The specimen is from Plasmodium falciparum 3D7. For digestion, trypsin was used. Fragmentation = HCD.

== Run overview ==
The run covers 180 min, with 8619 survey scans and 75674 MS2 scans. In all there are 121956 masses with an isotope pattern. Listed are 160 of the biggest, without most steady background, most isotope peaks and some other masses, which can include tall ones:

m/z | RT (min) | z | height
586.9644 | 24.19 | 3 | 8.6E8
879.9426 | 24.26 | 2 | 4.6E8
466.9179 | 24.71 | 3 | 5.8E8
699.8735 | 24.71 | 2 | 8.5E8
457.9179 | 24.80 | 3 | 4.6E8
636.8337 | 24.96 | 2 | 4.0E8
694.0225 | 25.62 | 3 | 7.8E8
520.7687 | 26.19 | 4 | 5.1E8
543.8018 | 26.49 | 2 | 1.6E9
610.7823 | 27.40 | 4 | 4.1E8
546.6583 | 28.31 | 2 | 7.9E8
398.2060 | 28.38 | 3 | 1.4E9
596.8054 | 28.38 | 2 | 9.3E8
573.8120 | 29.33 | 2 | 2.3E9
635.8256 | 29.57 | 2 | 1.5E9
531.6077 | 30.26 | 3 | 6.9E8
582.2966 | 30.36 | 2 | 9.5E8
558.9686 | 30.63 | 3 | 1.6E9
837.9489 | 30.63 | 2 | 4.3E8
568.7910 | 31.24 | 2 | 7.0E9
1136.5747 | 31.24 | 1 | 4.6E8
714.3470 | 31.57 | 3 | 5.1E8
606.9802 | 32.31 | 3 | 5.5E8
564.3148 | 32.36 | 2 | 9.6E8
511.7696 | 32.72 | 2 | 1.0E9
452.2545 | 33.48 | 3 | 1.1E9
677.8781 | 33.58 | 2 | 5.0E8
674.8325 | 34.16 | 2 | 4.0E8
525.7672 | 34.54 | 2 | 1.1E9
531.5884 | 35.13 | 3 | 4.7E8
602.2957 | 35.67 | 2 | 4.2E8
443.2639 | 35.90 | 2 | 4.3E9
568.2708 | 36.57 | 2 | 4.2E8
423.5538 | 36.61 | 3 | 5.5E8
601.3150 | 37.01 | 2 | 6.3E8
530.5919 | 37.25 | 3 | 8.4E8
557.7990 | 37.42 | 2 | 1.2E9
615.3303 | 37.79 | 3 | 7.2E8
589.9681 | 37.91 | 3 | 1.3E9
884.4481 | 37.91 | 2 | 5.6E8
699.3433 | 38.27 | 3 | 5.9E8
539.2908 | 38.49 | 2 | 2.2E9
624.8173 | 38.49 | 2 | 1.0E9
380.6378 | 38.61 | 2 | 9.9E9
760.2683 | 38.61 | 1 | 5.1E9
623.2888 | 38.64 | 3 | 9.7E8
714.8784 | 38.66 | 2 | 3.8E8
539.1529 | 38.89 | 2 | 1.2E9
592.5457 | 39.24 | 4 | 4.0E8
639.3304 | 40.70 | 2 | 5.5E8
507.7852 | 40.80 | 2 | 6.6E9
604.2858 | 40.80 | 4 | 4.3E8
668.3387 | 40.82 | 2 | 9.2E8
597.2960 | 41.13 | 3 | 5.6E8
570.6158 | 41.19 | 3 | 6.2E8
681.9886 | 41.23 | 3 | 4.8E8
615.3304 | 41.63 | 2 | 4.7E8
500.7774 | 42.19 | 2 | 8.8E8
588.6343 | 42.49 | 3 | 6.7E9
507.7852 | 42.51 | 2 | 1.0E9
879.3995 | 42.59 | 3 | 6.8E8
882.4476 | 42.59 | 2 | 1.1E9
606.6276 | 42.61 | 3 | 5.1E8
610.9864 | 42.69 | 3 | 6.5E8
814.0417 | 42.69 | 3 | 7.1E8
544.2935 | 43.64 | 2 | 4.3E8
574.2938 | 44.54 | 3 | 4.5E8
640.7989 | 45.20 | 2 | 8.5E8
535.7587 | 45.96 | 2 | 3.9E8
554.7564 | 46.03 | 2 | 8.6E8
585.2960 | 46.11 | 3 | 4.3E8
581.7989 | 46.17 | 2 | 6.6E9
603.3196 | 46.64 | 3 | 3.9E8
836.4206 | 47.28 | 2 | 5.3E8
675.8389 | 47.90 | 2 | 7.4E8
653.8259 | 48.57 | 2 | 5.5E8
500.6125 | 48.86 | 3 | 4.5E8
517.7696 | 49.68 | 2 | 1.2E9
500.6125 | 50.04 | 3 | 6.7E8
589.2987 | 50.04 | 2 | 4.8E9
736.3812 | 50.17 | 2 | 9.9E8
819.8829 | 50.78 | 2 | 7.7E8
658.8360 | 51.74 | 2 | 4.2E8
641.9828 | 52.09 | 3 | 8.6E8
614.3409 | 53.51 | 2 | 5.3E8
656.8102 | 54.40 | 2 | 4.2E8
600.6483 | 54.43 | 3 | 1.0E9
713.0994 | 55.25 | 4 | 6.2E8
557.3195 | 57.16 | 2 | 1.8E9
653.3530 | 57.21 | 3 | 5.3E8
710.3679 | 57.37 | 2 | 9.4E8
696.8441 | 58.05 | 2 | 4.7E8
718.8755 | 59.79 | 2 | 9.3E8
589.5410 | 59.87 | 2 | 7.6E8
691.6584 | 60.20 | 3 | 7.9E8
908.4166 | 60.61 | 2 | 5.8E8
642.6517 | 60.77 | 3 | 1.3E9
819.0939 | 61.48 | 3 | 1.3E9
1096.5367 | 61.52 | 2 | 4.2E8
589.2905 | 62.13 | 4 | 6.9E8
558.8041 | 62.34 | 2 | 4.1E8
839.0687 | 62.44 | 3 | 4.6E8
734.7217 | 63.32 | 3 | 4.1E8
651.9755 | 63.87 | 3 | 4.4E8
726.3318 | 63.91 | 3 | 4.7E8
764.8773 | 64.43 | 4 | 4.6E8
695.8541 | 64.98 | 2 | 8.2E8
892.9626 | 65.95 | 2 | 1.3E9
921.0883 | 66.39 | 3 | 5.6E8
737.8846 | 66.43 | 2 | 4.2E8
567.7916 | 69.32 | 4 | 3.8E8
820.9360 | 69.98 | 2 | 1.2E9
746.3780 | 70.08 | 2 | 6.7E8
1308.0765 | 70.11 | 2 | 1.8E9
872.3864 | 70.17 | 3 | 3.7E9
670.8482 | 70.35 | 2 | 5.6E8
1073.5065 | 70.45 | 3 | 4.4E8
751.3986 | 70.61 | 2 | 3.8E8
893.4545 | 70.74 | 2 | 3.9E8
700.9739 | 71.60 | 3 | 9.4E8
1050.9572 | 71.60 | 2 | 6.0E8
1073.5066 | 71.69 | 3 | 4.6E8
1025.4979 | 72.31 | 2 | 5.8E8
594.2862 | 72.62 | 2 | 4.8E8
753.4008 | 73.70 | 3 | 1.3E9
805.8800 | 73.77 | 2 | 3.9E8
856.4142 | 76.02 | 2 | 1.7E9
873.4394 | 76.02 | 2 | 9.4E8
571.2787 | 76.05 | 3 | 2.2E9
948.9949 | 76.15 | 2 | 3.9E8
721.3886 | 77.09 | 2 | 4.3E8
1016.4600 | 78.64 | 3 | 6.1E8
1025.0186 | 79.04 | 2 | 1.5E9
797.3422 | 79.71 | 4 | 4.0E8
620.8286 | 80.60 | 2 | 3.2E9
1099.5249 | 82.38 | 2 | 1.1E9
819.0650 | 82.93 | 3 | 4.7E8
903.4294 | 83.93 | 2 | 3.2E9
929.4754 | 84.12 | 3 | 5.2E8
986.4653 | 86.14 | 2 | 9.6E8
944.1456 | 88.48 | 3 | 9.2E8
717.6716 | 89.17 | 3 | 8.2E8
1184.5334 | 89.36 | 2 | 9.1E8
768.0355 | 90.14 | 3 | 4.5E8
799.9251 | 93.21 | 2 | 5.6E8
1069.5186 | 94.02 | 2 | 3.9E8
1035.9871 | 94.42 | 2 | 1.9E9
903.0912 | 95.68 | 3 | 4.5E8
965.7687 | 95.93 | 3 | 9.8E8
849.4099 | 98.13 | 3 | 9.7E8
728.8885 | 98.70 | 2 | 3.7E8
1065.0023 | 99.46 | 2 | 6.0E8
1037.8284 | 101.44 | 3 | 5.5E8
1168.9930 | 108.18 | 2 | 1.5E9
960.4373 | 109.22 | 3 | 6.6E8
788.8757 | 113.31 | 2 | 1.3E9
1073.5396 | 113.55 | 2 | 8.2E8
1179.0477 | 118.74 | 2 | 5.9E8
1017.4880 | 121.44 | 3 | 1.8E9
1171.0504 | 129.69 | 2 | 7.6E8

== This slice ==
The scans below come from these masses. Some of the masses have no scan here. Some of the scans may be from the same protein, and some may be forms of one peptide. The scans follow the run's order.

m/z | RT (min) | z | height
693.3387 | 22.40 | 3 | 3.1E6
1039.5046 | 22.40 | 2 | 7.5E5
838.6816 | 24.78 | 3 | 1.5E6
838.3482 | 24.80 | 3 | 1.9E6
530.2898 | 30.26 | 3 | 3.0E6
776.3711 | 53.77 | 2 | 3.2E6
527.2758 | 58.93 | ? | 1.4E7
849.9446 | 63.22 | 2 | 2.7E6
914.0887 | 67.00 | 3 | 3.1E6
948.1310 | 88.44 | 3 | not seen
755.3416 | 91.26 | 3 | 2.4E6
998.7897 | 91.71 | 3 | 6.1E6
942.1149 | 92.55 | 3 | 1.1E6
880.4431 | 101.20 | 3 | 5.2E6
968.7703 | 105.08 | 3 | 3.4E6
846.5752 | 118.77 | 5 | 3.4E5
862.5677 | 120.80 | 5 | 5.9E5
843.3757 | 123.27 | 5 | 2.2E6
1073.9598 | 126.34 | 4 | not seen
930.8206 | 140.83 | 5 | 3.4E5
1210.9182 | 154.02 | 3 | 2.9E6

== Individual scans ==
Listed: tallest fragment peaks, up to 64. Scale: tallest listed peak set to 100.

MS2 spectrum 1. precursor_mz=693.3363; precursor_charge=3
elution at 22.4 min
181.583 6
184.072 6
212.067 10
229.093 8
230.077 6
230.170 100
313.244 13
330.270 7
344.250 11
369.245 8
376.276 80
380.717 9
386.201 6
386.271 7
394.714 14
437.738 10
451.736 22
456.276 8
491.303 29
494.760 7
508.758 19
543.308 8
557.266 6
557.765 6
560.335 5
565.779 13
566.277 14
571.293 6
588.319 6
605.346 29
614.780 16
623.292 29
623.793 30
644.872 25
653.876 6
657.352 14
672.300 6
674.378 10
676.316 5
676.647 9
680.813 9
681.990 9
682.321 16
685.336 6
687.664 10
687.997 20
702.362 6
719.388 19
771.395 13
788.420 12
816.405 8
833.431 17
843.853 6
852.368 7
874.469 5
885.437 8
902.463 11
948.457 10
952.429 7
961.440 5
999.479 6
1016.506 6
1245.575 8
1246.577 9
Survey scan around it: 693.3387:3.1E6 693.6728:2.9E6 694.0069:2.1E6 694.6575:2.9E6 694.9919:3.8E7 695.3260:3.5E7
Suggested sequence: (tmt)-RSSNNNNNDNNNDK(tmt)
Match confidence: 0.99
Source protein: Uncharacterized protein (PF3D7_1421100, Q8ILN9)
What each peak is:
230.170,whole tag
376.276,y1
623.793,b9²⁺+i
605.346,y3
623.292,b9²⁺
491.303,y2
451.736,b6²⁺
687.997,parent-NH3³⁺+i
508.758,b7²⁺
719.388,y4
833.431,y5
614.780,b9-NH3²⁺
394.714,b5²⁺
657.352,b4-NH3
566.277,b8²⁺+i
771.395,b5-NH3
565.779,b8²⁺
788.420,b5
902.463,b6
687.664,parent-NH3³⁺
948.457,y6
674.378,b4
1246.577,b9+i
1245.575,b9
229.093,int(NN)
885.437,b6-NH3
456.276,b2-NH3
543.308,b3-NH3
816.405,y5-NH3
386.271,b1
1016.506,b7
386.201,b5-NH3²⁺
999.479,b7-NH3
702.362,y4-NH3
588.319,y3-NH3
230.077,int(ND)
557.765,b8-NH3²⁺+i
557.266,b8-NH3²⁺
560.335,b3
874.469,a6

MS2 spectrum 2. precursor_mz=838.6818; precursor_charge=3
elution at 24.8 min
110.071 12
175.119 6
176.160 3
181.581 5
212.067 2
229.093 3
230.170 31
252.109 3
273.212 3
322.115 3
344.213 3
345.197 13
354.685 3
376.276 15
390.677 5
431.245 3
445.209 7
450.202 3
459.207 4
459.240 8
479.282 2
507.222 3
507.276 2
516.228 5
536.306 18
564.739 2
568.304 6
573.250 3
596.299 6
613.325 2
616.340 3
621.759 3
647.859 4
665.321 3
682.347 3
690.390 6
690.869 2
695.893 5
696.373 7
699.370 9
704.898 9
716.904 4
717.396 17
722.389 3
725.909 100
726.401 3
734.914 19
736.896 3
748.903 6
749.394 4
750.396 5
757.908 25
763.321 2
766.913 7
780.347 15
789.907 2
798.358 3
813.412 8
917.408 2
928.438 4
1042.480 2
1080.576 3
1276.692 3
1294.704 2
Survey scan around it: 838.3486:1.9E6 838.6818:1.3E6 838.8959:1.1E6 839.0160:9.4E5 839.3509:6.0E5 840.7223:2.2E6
Suggested sequence: (tmt)-DNHS(ph)DHNNNNNDNYC(cam)K(tmt) picked at isotope +1
Match confidence: 0.98
Source protein: Uncharacterized protein (PF3D7_1421100, Q8ILN9)
What each peak is:
230.170,whole tag
536.306,y2
780.347,b5-H3PO4
376.276,y1
345.197,b1
110.071,imm. H
699.370,y3
813.412,y4
459.240,b2
568.304,a3
596.299,b3
390.677,b5-H3PO4²⁺
516.228,b7-H3PO4²⁺
459.207,b6-H3PO4²⁺
928.438,y5
431.245,a2
665.321,b4-H3PO4
682.347,y3-NH3
573.250,b8-H3PO4²⁺
1042.480,y6
917.408,b6-H3PO4

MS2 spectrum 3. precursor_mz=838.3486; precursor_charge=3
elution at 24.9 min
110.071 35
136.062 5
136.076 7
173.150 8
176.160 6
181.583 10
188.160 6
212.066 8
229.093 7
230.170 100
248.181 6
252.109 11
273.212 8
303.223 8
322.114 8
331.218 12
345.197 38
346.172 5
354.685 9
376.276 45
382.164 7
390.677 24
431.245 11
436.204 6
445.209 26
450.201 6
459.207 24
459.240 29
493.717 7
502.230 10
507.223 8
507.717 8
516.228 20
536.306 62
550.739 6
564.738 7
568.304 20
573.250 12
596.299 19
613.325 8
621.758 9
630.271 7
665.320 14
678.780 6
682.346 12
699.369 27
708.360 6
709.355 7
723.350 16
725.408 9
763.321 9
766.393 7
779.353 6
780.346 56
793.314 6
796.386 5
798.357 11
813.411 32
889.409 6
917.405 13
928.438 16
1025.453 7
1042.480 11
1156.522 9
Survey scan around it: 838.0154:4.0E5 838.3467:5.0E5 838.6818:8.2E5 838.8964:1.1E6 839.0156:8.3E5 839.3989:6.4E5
Suggested sequence: (tmt)-DNHS(ph)DHNNNNNDNYC(cam)K(tmt)
Match confidence: 0.99
Source protein: Uncharacterized protein (PF3D7_1421100, Q8ILN9)
What each peak is:
230.170,whole tag
536.306,y2
780.346,b5-H3PO4
376.276,y1
345.197,b1
110.071,imm. H
813.411,y4
459.240,b2
699.369,y3
390.677,b5-H3PO4²⁺
459.207,b6-H3PO4²⁺
516.228,b7-H3PO4²⁺
568.304,a3
596.299,b3
928.438,y5
665.320,b4-H3PO4
917.405,b6-H3PO4
682.346,y3-NH3
573.250,b8-H3PO4²⁺
431.245,a2
252.109,int(NH)
1042.480,y6
1156.522,y7
229.093,int(NN)
1025.453,y6-NH3
136.076,imm. Y
630.271,b9-H3PO4²⁺
796.386,y4-NH3

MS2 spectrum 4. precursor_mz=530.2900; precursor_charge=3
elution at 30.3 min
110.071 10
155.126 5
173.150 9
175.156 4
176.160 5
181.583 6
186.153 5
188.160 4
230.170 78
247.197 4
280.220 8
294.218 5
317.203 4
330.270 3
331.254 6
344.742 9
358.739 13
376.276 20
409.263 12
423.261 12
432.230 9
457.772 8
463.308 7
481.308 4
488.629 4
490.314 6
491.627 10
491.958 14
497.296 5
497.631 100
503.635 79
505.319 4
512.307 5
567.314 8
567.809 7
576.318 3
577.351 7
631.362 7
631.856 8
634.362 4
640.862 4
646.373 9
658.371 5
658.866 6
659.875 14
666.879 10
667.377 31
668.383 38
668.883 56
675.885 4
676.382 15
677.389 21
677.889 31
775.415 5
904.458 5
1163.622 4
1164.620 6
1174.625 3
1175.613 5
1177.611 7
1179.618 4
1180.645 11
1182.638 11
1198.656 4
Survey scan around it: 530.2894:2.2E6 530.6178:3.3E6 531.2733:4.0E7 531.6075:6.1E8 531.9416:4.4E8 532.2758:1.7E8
Suggested sequence: (tmt)-K(tmt)EES(ph)NSK(tmt)
Match confidence: 0.95
Source protein: ATP-dependent RNA helicase DDX60, putative (PF3D7_0903400, Q8I3B4)
What each peak is:
497.631,parent-H3PO4³⁺
230.170,whole tag
376.276,y1
358.739,b2²⁺
423.261,b3²⁺
646.373,y4-H3PO4
457.772,b4-H3PO4²⁺
577.351,y3
463.308,y2
775.415,y5-H3PO4
294.218,b1²⁺
904.458,y6-H3PO4

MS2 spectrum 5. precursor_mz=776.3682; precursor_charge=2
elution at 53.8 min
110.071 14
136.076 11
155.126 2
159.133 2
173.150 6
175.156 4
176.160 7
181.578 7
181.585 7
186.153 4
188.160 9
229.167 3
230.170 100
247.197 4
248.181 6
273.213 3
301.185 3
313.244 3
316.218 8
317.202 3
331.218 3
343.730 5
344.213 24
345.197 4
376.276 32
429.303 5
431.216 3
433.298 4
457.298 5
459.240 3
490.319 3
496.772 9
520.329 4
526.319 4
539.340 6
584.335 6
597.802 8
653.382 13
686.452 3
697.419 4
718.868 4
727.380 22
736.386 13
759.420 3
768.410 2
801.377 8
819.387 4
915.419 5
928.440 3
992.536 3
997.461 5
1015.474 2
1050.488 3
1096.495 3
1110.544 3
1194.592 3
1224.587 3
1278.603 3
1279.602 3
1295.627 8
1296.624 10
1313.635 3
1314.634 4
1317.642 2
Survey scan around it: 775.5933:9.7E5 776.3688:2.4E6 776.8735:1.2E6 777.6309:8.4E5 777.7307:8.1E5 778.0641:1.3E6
Suggested sequence: (tmt)-NIS(ph)C(cam)DNYK(tmt)
Match confidence: 0.99
Source protein: Uncharacterized protein (PF3D7_1421100, Q8ILN9)
What each peak is:
230.170,whole tag
376.276,y1
344.213,b1
727.380,parent-H3PO4²⁺
653.382,y3
136.076,imm. Y
801.377,b5-H3PO4
316.218,a1
539.340,y2
457.298,b2
997.461,y6-H3PO4
429.303,a2
915.419,b6-H3PO4
526.319,b3-H3PO4
1110.544,y7-H3PO4
928.440,y5
768.410,y4

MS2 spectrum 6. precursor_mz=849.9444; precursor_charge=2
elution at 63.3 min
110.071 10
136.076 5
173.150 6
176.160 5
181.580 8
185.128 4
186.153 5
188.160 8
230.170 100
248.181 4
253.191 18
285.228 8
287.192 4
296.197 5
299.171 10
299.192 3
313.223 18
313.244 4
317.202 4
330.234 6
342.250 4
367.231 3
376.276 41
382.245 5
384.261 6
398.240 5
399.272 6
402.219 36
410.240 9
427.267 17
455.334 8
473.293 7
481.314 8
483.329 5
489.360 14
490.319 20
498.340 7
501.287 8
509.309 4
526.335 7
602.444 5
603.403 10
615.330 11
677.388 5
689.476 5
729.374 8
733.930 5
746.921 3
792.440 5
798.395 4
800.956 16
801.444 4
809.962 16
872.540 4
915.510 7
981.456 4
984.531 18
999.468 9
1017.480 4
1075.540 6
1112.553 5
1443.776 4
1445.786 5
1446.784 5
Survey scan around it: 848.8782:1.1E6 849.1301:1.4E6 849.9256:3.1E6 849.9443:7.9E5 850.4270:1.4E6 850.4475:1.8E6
Suggested sequence: (tmt)-GDVNNS(ph)NSIIK(tmt)
Match confidence: 0.95
Source protein: ATP-dependent RNA helicase DDX60, putative (PF3D7_0903400, Q8I3B4)
What each peak is:
230.170,whole tag
376.276,y1
402.219,b2
800.956,parent-H3PO4²⁺
489.360,y2
615.330,b4
999.468,b8-H3PO4
729.374,b5
501.287,b3
473.293,a3
602.444,y3
1112.553,b9-H3PO4
689.476,y4
287.192,b1
798.395,b6-H3PO4
872.540,y6-H3PO4

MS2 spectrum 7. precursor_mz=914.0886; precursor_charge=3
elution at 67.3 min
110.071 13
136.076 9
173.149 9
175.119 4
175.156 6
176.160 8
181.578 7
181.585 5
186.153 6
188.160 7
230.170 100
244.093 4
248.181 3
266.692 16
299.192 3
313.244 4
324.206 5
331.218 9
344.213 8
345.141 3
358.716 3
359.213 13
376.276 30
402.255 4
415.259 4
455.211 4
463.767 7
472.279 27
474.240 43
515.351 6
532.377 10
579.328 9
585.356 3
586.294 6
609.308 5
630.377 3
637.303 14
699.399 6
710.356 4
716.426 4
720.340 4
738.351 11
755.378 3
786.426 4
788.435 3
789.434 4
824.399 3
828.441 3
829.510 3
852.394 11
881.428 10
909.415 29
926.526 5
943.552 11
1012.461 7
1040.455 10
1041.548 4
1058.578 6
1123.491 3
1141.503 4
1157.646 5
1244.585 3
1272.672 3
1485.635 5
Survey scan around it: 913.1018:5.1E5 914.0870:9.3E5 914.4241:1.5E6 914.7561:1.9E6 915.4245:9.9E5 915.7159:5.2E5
Suggested sequence: (tmt)-EDYTNGMTTQDVDNIS(ph)DRK(tmt)
Match confidence: 0.99
Source protein: Uncharacterized protein (PF3D7_1421100, Q8ILN9)
What each peak is:
230.170,whole tag
474.240,b2
376.276,y1
909.415,b6
472.279,y6-H3PO4²⁺
266.692,y2²⁺
637.303,b3
359.213,b1
738.351,b4
943.552,y6-H3PO4
852.394,b5
532.377,y2
1040.455,b7
881.428,parent-H3PO4³⁺
331.218,a1
579.328,y8-H3PO4²⁺
136.076,imm. Y
1012.461,a7
515.351,y2-NH3
1058.578,y7-H3PO4
609.308,a3
1157.646,y8-H3PO4
1485.635,b11
324.206,y3²⁺
716.426,y4-H3PO4
1141.503,b8
415.259,y5-H3PO4²⁺
244.093,int(QD)
710.356,a4
720.340,b4-H2O
1272.672,y9-H3PO4
824.399,a5
358.716,y4-H3PO4²⁺
345.141,int(TQD)
1123.491,b8-H2O
630.377,y3-NH3
829.510,y5-H3PO4

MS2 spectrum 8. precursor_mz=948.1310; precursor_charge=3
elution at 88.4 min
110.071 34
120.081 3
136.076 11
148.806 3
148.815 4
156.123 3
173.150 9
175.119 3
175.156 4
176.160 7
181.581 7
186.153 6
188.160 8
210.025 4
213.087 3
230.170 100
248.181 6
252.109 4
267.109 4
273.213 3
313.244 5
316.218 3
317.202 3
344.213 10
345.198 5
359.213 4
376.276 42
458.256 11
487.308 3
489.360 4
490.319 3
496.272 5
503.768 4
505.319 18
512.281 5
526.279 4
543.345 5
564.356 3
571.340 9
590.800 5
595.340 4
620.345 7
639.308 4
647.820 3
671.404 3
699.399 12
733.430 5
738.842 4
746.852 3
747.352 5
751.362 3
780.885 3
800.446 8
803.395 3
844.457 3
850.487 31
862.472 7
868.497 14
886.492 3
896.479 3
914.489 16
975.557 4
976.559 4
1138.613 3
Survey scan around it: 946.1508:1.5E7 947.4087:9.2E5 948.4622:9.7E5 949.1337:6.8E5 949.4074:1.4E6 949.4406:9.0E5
Suggested sequence: (tmt)-NNLQTNHENES(ph)LYIELDEK(tmt) picked at isotope +1
Match confidence: 0.99
Source protein: mRNA guanylyltransferase (PF3D7_1414600, Q8I720)
What each peak is:
230.170,whole tag
376.276,y1
110.071,imm. H
505.319,y2
914.489,b6
699.399,b4
458.256,b2
136.076,imm. Y
344.213,b1
571.340,b3
800.446,b5
620.345,y3
862.472,y5
733.430,y4
747.352,b11-H3PO4²⁺+i
543.345,a3
590.800,b8²⁺
976.559,y6+i
975.557,y6
526.279,b7²⁺
267.109,int(HE)
252.109,int(NH)
639.308,b9-NH3²⁺
647.820,b9²⁺
803.395,b12-H3PO4²⁺
896.479,b6-H2O
487.308,y2-H2O
316.218,a1
1138.613,y7
746.852,b11-H3PO4²⁺
886.492,a6
671.404,a4
844.457,y5-H2O

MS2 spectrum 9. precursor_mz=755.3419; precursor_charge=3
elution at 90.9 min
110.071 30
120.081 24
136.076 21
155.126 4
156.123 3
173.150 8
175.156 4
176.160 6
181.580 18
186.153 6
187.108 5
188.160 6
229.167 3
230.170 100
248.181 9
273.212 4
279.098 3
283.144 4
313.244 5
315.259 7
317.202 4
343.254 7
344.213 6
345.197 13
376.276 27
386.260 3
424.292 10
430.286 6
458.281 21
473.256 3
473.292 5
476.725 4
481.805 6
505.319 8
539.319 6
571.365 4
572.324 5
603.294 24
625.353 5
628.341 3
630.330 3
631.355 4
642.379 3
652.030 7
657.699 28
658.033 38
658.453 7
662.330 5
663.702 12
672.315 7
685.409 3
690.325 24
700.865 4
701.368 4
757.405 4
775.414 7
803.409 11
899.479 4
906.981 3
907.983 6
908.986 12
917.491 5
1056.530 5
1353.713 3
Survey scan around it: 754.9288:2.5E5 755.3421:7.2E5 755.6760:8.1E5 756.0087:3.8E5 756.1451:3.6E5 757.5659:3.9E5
Suggested sequence: (tmt)-IDIS(ph)S(ph)S(ph)DDDNK(tmt)K(tmt)
Match confidence: 0.98
Source protein: HSP20-like chaperone, putative (PF3D7_1448700, Q8IKY6)
What each peak is:
230.170,whole tag
376.276,y1
458.281,b2
424.292,y3²⁺
343.254,b1
315.259,a1
481.805,y4²⁺
539.319,y5²⁺
430.286,a2
473.292,y4-NH3²⁺
571.365,b3

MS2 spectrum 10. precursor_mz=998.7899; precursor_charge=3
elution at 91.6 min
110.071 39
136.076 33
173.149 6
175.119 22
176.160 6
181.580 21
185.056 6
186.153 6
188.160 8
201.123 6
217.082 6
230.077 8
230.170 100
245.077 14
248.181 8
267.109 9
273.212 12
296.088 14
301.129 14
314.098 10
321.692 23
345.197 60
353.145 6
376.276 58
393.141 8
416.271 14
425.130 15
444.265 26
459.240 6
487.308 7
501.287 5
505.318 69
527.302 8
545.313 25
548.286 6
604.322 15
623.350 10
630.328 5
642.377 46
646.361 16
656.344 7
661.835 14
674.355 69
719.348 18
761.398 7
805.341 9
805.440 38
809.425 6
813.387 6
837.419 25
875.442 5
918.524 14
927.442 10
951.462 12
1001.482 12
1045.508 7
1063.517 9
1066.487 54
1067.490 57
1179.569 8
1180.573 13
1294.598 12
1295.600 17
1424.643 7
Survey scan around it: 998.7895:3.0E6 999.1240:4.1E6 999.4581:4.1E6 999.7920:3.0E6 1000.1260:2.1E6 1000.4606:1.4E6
Suggested sequence: (tmt)-DVTEYNDIDEES(ph)DEIIYHEK(tmt)
Match confidence: 0.99
Source protein: Uncharacterized protein (PF3D7_0615000, C6KSZ1)
What each peak is:
230.170,whole tag
674.355,b4
505.318,y2
345.197,b1
376.276,y1
1067.490,b7+i
1066.487,b7
642.377,y3
110.071,imm. H
805.440,y4
136.076,imm. Y
444.265,b2
545.313,b3
837.419,b5
321.692,y3²⁺
1295.600,b9+i
646.361,a4
416.271,a2
301.129,int(YH)
245.077,int(DE)
918.524,y5
951.462,b6
1294.598,b9
267.109,int(HE)
1179.569,b8
393.141,int(YND)
527.302,b3-H2O
230.077,int(ND)
656.344,b4-H2O
487.308,y2-H2O
217.082,int(DE-CO)
809.425,a5
201.123,int(VT)

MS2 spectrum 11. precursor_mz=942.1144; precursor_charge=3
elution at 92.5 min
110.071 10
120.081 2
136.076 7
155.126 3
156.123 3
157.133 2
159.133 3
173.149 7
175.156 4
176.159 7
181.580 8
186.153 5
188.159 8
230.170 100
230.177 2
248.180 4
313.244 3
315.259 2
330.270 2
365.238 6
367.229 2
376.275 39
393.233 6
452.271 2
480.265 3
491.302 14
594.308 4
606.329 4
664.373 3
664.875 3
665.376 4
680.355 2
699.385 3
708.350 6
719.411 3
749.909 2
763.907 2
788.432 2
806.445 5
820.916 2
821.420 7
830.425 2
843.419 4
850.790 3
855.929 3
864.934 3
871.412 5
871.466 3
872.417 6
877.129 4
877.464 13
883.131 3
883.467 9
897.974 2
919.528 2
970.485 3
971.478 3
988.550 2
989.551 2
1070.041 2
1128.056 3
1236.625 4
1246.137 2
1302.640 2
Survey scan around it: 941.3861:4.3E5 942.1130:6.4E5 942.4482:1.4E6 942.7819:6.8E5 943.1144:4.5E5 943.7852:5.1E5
Suggested sequence: (tmt)-YSNNYVK(tmt)S(ph)EDS(ph)ISLDDK(tmt)
Match confidence: 0.98
Source protein: Uncharacterized protein (PF3D7_1335800, Q8IDX2)
What each peak is:
230.170,whole tag
376.275,y1
491.302,y2
136.076,imm. Y
393.233,b1
708.350,b4
365.238,a1
806.445,y5
871.412,b5
606.329,y3
843.419,a5
594.308,b3
665.376,b7²⁺+2i
664.875,b7²⁺+i
719.411,y4
664.373,b7²⁺
480.265,b2
970.485,b6
820.916,b10-H3PO4²⁺
788.432,y5-H2O
919.528,y6
989.551,y7-H3PO4+i
988.550,y7-H3PO4
452.271,a2
680.355,a4

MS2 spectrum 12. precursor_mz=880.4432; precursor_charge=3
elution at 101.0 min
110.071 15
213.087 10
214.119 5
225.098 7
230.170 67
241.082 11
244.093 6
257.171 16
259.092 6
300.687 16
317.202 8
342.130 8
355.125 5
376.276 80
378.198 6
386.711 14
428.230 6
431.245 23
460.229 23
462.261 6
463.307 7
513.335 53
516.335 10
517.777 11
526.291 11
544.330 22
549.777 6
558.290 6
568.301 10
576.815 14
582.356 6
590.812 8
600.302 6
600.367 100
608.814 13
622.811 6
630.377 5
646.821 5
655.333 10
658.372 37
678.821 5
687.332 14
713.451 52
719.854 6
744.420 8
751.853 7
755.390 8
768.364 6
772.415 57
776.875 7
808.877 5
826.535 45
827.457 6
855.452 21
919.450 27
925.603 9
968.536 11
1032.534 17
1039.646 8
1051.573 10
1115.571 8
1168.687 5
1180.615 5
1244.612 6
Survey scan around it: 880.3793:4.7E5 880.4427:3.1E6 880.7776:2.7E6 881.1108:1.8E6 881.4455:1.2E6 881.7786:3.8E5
Suggested sequence: (tmt)-SNLNNM(ox)LT(ph)EEENVLISHK(tmt)
Match confidence: 0.99
Source protein: mRNA guanylyltransferase (PF3D7_1414600, Q8I720)
What each peak is:
600.367,y3
376.276,y1
230.170,whole tag
772.415,b5
513.335,y2
713.451,y4
826.535,y5
658.372,b4
919.450,b6
431.245,b2
544.330,b3
855.452,b6-CH4SO
1032.534,b7
300.687,y3²⁺
257.171,y2²⁺
110.071,imm. H
968.536,b7-CH4SO
241.082,int(EE-H2O)
516.335,a3
925.603,y6
744.420,a5
317.202,b1
1115.571,b8-H3PO4
1039.646,y7
755.390,b5-NH3
225.098,int(SH)
463.307,y6²⁺
582.356,y3-H2O
244.093,int(EN)
1244.612,b9-H3PO4
259.092,int(EE)
630.377,a4
214.119,int(NV)
1168.687,y8

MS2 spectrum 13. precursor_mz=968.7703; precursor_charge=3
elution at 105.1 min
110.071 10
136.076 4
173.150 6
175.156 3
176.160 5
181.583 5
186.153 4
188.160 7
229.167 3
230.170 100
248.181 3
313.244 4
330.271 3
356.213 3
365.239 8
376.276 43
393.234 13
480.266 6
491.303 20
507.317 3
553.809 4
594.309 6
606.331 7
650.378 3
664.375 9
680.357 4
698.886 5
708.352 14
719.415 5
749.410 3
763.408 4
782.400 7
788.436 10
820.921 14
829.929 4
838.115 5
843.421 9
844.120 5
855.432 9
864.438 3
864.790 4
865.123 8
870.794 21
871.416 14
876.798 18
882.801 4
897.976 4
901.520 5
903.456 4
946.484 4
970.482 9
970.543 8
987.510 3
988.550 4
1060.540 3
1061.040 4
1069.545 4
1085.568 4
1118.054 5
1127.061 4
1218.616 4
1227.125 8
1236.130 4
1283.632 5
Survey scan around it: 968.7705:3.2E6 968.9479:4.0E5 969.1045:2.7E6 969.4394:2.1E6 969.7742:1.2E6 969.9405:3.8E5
Relative to scan 11, the neutral mass is about 79.97 Da heavier. The peaks in common include scan 11's b4, b5, b6, b7²⁺, y1, y2, y3 and y4.
Suggested sequence: (tmt)-YSNNYVK(tmt)S(ph)EDS(ph)IS(ph)LDDK(tmt)
Match confidence: 0.99
Source protein: Uncharacterized protein (PF3D7_1335800, Q8IDX2)
What each peak is:
230.170,whole tag
376.276,y1
491.303,y2
871.416,b5
708.352,b4
820.921,b10-H3PO4²⁺
393.234,b1
788.436,y5-H3PO4
843.421,a5
970.482,b6
664.375,b7²⁺
365.239,a1
606.331,y3
594.309,b3
480.266,b2
698.886,b8-H3PO4²⁺
719.415,y4
901.520,y6-H3PO4
680.357,a4
763.408,b9-H3PO4²⁺
136.076,imm. Y

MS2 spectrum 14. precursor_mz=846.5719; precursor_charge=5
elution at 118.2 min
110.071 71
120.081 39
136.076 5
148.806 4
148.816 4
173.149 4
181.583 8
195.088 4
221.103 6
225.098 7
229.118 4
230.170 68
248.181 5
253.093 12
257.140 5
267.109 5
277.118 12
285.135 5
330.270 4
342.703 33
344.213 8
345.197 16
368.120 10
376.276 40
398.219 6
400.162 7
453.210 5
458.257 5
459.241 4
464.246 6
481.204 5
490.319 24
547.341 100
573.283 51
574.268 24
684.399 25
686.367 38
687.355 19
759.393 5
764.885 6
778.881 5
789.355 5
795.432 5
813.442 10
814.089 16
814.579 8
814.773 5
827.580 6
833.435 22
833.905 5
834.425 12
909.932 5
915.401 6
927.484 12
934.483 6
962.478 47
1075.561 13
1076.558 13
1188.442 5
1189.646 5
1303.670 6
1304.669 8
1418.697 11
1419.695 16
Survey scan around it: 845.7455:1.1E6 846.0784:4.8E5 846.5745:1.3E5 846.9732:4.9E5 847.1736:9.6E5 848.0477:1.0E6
Suggested sequence: (tmt)-NNDIFEILDDHFDEDS(ph)DRPEDM(ox)NSINEHGNK(tmt)
Match confidence: 0.65
Not ruled out: (tmt)-NNDIFEILDDHFDEDSDRPEDM(ox)NS(ph)INEHGNK(tmt) (0.35)
Source protein: ATP-dependent RNA helicase DDX60, putative (PF3D7_0903400, Q8I3B4)
What each peak is under the best match:
547.341,y3
110.071,imm. H
230.170,whole tag
573.283,b3
962.478,b6
376.276,y1
120.081,imm. F
686.367,b4
342.703,y4²⁺
684.399,y4
490.319,y2
833.435,b5
1419.695,b10+i
1076.558,b7+i
1075.561,b7
253.093,int(DH)
277.118,int(FE)
927.484,y6
1418.697,b10
368.120,int(DDH)
813.442,y5
1304.669,b9+i
344.213,b1
400.162,int(DHF)
225.098,int(DH-CO)
1303.670,b9
398.219,y5-H2O²⁺
934.483,a6
464.246,y6²⁺
267.109,int(EH)
481.204,int(LDDH)
285.135,int(HF)
257.140,int(HF-CO)
795.432,y5-H2O
458.257,b2
195.088,int(HG)
229.118,int(DI)

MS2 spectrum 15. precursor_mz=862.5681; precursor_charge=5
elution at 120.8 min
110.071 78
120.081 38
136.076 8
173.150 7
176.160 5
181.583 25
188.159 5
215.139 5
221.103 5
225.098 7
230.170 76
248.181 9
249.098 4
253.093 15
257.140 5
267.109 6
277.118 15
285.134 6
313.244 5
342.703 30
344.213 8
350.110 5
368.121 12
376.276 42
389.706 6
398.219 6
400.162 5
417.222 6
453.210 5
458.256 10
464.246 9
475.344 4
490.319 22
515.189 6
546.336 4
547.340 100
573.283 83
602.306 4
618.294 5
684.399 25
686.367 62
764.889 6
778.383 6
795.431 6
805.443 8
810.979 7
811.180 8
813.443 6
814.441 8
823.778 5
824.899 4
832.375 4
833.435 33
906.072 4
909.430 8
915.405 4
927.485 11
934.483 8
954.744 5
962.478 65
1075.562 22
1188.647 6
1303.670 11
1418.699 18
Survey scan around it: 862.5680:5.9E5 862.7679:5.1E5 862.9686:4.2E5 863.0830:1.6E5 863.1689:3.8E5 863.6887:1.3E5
Suggested sequence: (tmt)-NNDIFEILDDHFDEDS(ph)DRPEDM(ox)NS(ph)INEHGNK(tmt)
Match confidence: 0.99
Source protein: ATP-dependent RNA helicase DDX60, putative (PF3D7_0903400, Q8I3B4)
What each peak is:
547.340,y3
573.283,b3
110.071,imm. H
230.170,whole tag
962.478,b6
686.367,b4
376.276,y1
120.081,imm. F
833.435,b5
342.703,y4²⁺
684.399,y4
490.319,y2
1075.562,b7
1418.699,b10
277.118,int(FE)
253.093,int(DH)
368.121,int(DDH)
927.485,y6
1303.670,b9
458.256,b2
464.246,y6²⁺
934.483,a6
805.443,a5
344.213,b1
909.430,b13²⁺
225.098,int(DH-CO)
778.383,b11²⁺
285.134,int(HF)
515.189,int(DDHF)
398.219,y5-H2O²⁺
267.109,int(EH)
795.431,y5-H2O
1188.647,b8
813.443,y5
400.162,int(DHF)
257.140,int(HF-CO)
249.098,int(EH-H2O)

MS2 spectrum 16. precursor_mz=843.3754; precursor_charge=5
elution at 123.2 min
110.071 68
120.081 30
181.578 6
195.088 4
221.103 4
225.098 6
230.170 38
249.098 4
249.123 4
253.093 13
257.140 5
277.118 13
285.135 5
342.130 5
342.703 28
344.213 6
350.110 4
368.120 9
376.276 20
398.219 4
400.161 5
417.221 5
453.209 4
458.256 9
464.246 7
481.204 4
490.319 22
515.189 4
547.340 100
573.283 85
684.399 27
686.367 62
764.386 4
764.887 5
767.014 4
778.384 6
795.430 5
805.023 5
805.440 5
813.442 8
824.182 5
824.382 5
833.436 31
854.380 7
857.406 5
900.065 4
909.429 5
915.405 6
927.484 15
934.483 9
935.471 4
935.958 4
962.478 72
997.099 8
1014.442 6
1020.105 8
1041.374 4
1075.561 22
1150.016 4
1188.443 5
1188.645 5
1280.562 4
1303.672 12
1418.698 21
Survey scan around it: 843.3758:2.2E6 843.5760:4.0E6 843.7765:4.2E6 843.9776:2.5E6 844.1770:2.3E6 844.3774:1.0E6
Against scan 15, the neutral mass is about 95.96 Da lighter. Shared peaks include that scan's y1, y2, y3, y4, y4²⁺, y5, y6 and y6²⁺.
Suggested sequence: (tmt)-NNDIFEILDDHFDEDS(ph)DRPEDMNSINEHGNK(tmt)
Match confidence: 0.95
Not ruled out: (tmt)-NNDIFEILDDHFDEDSDRPEDMNS(ph)INEHGNK(tmt) (0.05)
Source protein: ATP-dependent RNA helicase DDX60, putative (PF3D7_0903400, Q8I3B4)
What each peak is under the best match:
547.340,y3
573.283,b3
962.478,b6
110.071,imm. H
686.367,b4
230.170,whole tag
833.436,b5
120.081,imm. F
342.703,y4²⁺
684.399,y4
1075.561,b7
490.319,y2
1418.698,b10
376.276,y1
927.484,y6
253.093,int(DH)
277.118,int(FE)
1303.672,b9
458.256,b2
368.120,int(DDH)
934.483,a6
813.442,y5
464.246,y6²⁺
225.098,int(DH-CO)
778.384,b11²⁺
344.213,b1
400.161,int(DHF)
909.429,b13²⁺
1188.645,b8
795.430,y5-H2O
285.135,int(HF)
257.140,int(HF-CO)
805.440,a5
857.406,y13²⁺
342.130,int(PED)
515.189,int(DDHF)
1280.562,y20-H3PO4²⁺
398.219,y5-H2O²⁺
481.204,int(LDDH)
249.123,int(FE-CO)
195.088,int(HG)

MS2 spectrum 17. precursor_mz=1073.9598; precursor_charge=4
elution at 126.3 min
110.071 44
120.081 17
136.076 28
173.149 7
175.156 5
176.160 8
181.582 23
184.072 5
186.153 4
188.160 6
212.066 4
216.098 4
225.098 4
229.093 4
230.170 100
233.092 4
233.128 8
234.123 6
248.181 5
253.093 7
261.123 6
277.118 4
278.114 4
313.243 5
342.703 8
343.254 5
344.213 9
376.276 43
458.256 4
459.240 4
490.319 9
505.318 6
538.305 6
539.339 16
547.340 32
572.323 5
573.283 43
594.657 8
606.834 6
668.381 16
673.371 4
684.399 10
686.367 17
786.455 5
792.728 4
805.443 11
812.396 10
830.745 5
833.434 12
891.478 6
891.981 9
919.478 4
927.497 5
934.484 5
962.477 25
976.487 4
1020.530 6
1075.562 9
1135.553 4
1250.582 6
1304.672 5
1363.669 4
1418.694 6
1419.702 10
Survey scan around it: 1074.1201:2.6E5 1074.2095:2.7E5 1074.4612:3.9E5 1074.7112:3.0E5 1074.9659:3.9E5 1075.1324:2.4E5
Compared with scan 16, the neutral mass is about 79.97 Da heavier. Recurring here: that scan's b6, b7, b10, y1, y2, y3, y4 and y4²⁺.
Suggested sequence: (tmt)-NNDIFEILDDHFDEDS(ph)DRPEDMNS(ph)INEHGNK(tmt)
Match confidence: 0.90
Source protein: ATP-dependent RNA helicase DDX60, putative (PF3D7_0903400, Q8I3B4)
What each peak is:
230.170,whole tag
110.071,imm. H
376.276,y1
573.283,b3
547.340,y3
962.477,b6
686.367,b4
120.081,imm. F
833.434,b5
805.443,a5
1419.702,b10+i
684.399,y4
490.319,y2
1075.562,b7
344.213,b1
342.703,y4²⁺
253.093,int(DH)
1418.694,b10
934.484,a6
277.118,int(FE)
458.256,b2
225.098,int(DH-CO)

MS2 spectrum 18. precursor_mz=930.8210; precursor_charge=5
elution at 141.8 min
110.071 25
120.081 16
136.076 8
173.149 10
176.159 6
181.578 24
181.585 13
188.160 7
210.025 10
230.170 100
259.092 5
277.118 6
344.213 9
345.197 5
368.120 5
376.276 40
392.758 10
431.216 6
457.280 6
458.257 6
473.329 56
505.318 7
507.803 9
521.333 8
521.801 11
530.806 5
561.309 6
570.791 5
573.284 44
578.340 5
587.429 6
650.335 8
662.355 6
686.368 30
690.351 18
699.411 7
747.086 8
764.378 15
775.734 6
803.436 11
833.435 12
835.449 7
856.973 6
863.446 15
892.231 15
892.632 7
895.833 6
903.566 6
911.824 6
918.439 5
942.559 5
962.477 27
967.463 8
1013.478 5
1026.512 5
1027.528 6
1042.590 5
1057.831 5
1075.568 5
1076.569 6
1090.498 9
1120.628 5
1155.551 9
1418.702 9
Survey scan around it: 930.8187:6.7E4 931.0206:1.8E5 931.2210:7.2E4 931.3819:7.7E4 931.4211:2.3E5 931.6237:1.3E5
Against scan 17, the neutral mass is about 357.26 Da heavier. Recurring here: scan 17's b2, b3, b4, b5, b6, b7, b10 and y1. Shifted by that mass, divided by the ion's charge: scan 17's y4²⁺ to 521.333 (y5²⁺ here).
Suggested sequence: (tmt)-NNDIFEILDDHFDEDS(ph)DRPEDMNS(ph)INEHGNK(tmt)K(tmt)
Match confidence: 0.90
Source protein: ATP-dependent RNA helicase DDX60, putative (PF3D7_0903400, Q8I3B4)
What each peak is:
230.170,whole tag
573.284,b3
376.276,y1
686.368,b4
962.477,b6
110.071,imm. H
120.081,imm. F
833.435,b5
344.213,b1
1418.702,b10
521.333,y5²⁺
699.411,y8²⁺
1076.569,b7+i
458.257,b2
368.120,int(DDH)
1075.568,b7

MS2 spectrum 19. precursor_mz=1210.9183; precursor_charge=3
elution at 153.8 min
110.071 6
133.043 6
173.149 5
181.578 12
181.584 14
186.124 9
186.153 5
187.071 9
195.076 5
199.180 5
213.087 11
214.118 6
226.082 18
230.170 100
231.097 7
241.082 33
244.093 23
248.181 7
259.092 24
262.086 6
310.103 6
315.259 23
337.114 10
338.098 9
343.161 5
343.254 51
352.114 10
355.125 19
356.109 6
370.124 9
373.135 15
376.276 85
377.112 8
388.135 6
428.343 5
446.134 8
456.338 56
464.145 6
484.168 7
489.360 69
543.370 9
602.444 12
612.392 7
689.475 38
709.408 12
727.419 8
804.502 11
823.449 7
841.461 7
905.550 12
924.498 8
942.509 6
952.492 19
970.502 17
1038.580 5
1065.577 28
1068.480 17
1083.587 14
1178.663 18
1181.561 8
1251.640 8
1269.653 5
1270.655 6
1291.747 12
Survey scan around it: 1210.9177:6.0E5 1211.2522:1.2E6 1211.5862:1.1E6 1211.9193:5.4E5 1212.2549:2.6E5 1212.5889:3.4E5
Suggested sequence: (tmt)-IISS(ph)DNELGEENEEEENVIIC(cam)TDSILK(tmt)
Match confidence: 0.98
Source protein: Uncharacterized protein (PF3D7_0615000, C6KSZ1)
What each peak is:
230.170,whole tag
376.276,y1
489.360,y2
456.338,b2
343.254,b1
689.475,y4
241.082,int(EE-H2O)
1065.577,y7
259.092,int(EE)
315.259,a1
244.093,int(NE)
355.125,int(EEN-H2O)
226.082,int(NE-H2O)
1178.663,y8
970.502,b7-H3PO4
1068.480,b7
373.135,int(EEN)
1083.587,b8-H3PO4
1291.747,y9
905.550,y6
602.444,y3
804.502,y5
543.370,b3
187.071,int(GE)
186.124,int(NV-CO)
370.124,int(EEE-H2O)
727.419,b5-H3PO4
377.112,int(C(cam)TD)
1181.561,b8
231.097,int(EE-CO)
612.392,b4-H3PO4
841.461,b6-H3PO4
214.118,int(NV)
1270.655,b10-H3PO4+i
262.086,int(C(cam)T)
388.135,int(EEE)
133.043,imm. C(cam)
464.145,int(C(cam)TDS)
428.343,a2
1269.653,b10-H3PO4
343.161,int(ENV)

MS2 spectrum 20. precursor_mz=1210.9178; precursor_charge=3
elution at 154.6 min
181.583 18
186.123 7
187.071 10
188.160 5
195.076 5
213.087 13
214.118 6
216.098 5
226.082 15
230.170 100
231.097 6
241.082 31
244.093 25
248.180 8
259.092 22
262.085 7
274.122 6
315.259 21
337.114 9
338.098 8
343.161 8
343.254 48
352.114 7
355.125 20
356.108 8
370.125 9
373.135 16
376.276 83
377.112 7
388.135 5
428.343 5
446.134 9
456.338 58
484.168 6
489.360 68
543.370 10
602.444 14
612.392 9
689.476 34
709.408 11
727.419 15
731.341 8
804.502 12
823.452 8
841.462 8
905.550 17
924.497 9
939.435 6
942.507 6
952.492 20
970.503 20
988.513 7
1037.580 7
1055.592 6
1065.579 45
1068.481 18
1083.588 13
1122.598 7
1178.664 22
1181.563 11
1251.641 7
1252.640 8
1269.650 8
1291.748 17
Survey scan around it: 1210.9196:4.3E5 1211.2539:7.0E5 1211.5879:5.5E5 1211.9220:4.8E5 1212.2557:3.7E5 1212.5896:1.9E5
Same precursor as scan 19. Shared peaks include that scan's y2, y3, y4, y5, y6, y7, y8 and y9.
Suggested sequence: (tmt)-IISS(ph)DNELGEENEEEENVIIC(cam)TDSILK(tmt)
Match confidence: 0.98
Source protein: Uncharacterized protein (PF3D7_0615000, C6KSZ1)
What each peak is:
230.170,whole tag
376.276,y1
489.360,y2
456.338,b2
343.254,b1
1065.579,y7
689.476,y4
241.082,int(EE-H2O)
244.093,int(NE)
1178.664,y8
259.092,int(EE)
315.259,a1
355.125,int(EEN-H2O)
970.503,b7-H3PO4
1068.481,b7
905.550,y6
1291.748,y9
373.135,int(EEN)
226.082,int(NE-H2O)
727.419,b5-H3PO4
602.444,y3
1083.588,b8-H3PO4
804.502,y5
1181.563,b8
187.071,int(GE)
543.370,b3
612.392,b4-H3PO4
370.125,int(EEE-H2O)
343.161,int(ENV)
841.462,b6-H3PO4
1269.650,b10-H3PO4
186.123,int(NV-CO)
377.112,int(C(cam)TD)
262.085,int(C(cam)T)
214.118,int(NV)
231.097,int(EE-CO)
274.122,int(IC(cam))
939.435,b6
388.135,int(EEE)
428.343,a2
216.098,int(NE-CO)

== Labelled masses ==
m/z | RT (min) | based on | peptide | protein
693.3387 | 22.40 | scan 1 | (tmt)-RSSNNNNNDNNNDK(tmt) | Uncharacterized protein (Q8ILN9)
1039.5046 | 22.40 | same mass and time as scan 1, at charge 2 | (tmt)-RSSNNNNNDNNNDK(tmt) | Uncharacterized protein (Q8ILN9)
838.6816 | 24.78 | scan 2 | (tmt)-DNHS(ph)DHNNNNNDNYC(cam)K(tmt) picked at isotope +1 | Uncharacterized protein (Q8ILN9)
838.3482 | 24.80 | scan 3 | (tmt)-DNHS(ph)DHNNNNNDNYC(cam)K(tmt) | Uncharacterized protein (Q8ILN9)
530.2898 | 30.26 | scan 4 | (tmt)-K(tmt)EES(ph)NSK(tmt) | ATP-dependent RNA helicase DDX60, putative (Q8I3B4)
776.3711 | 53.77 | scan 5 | (tmt)-NIS(ph)C(cam)DNYK(tmt) | Uncharacterized protein (Q8ILN9)
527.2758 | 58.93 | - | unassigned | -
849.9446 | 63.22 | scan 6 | (tmt)-GDVNNS(ph)NSIIK(tmt) | ATP-dependent RNA helicase DDX60, putative (Q8I3B4)
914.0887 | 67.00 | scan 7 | (tmt)-EDYTNGMTTQDVDNIS(ph)DRK(tmt) | Uncharacterized protein (Q8ILN9)
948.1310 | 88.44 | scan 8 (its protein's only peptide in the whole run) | (tmt)-NNLQTNHENES(ph)LYIELDEK(tmt) picked at isotope +1 | mRNA guanylyltransferase (Q8I720) (rests on one peptide)
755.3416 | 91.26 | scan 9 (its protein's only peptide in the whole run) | (tmt)-IDIS(ph)S(ph)S(ph)DDDNK(tmt)K(tmt) | HSP20-like chaperone, putative (Q8IKY6) (rests on one peptide)
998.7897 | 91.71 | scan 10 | (tmt)-DVTEYNDIDEES(ph)DEIIYHEK(tmt) | Uncharacterized protein (C6KSZ1)
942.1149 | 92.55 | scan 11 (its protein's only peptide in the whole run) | (tmt)-YSNNYVK(tmt)S(ph)EDS(ph)ISLDDK(tmt) | Uncharacterized protein (Q8IDX2) (rests on one peptide)
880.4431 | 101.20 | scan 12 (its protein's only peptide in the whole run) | (tmt)-SNLNNM(ox)LT(ph)EEENVLISHK(tmt) | mRNA guanylyltransferase (Q8I720) (rests on one peptide)
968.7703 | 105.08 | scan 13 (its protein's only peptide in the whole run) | (tmt)-YSNNYVK(tmt)S(ph)EDS(ph)IS(ph)LDDK(tmt) | Uncharacterized protein (Q8IDX2) (rests on one peptide)
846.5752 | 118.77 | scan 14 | (tmt)-NNDIFEILDDHFDEDS(ph)DRPEDM(ox)NSINEHGNK(tmt) (site uncertain) | ATP-dependent RNA helicase DDX60, putative (Q8I3B4)
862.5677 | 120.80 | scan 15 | (tmt)-NNDIFEILDDHFDEDS(ph)DRPEDM(ox)NS(ph)INEHGNK(tmt) | ATP-dependent RNA helicase DDX60, putative (Q8I3B4)
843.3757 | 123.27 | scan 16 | (tmt)-NNDIFEILDDHFDEDS(ph)DRPEDMNSINEHGNK(tmt) (site uncertain) | ATP-dependent RNA helicase DDX60, putative (Q8I3B4)
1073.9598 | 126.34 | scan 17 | (tmt)-NNDIFEILDDHFDEDS(ph)DRPEDMNS(ph)INEHGNK(tmt) | ATP-dependent RNA helicase DDX60, putative (Q8I3B4)
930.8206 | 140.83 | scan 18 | (tmt)-NNDIFEILDDHFDEDS(ph)DRPEDMNS(ph)INEHGNK(tmt)K(tmt) | ATP-dependent RNA helicase DDX60, putative (Q8I3B4)
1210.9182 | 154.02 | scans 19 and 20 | (tmt)-IISS(ph)DNELGEENEEEENVIIC(cam)TDSILK(tmt) | Uncharacterized protein (C6KSZ1)

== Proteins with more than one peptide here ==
- Scans 1, 2, 3, 5 and 7: 4 peptides of Uncharacterized protein (PF3D7_1421100, Q8ILN9). These scans cover residues 39-52, 368-386, 722-729 and 1009-1024 of its 1253 residues.
- Scans 4, 6, 14, 15, 16, 17 and 18: 4 peptides of ATP-dependent RNA helicase DDX60, putative (PF3D7_0903400, Q8I3B4). These scans cover residues 883-914, 1139-1145 and 1170-1180 of its 2536 residues.
- Scans 8 and 12: 2 peptides of mRNA guanylyltransferase (PF3D7_1414600, Q8I720). These scans cover residues 178-196 and 204-221 of its 520 residues.
- Scans 10, 19 and 20: 2 peptides of Uncharacterized protein (PF3D7_0615000, C6KSZ1). These scans cover residues 50-69 and 91-117 of its 146 residues.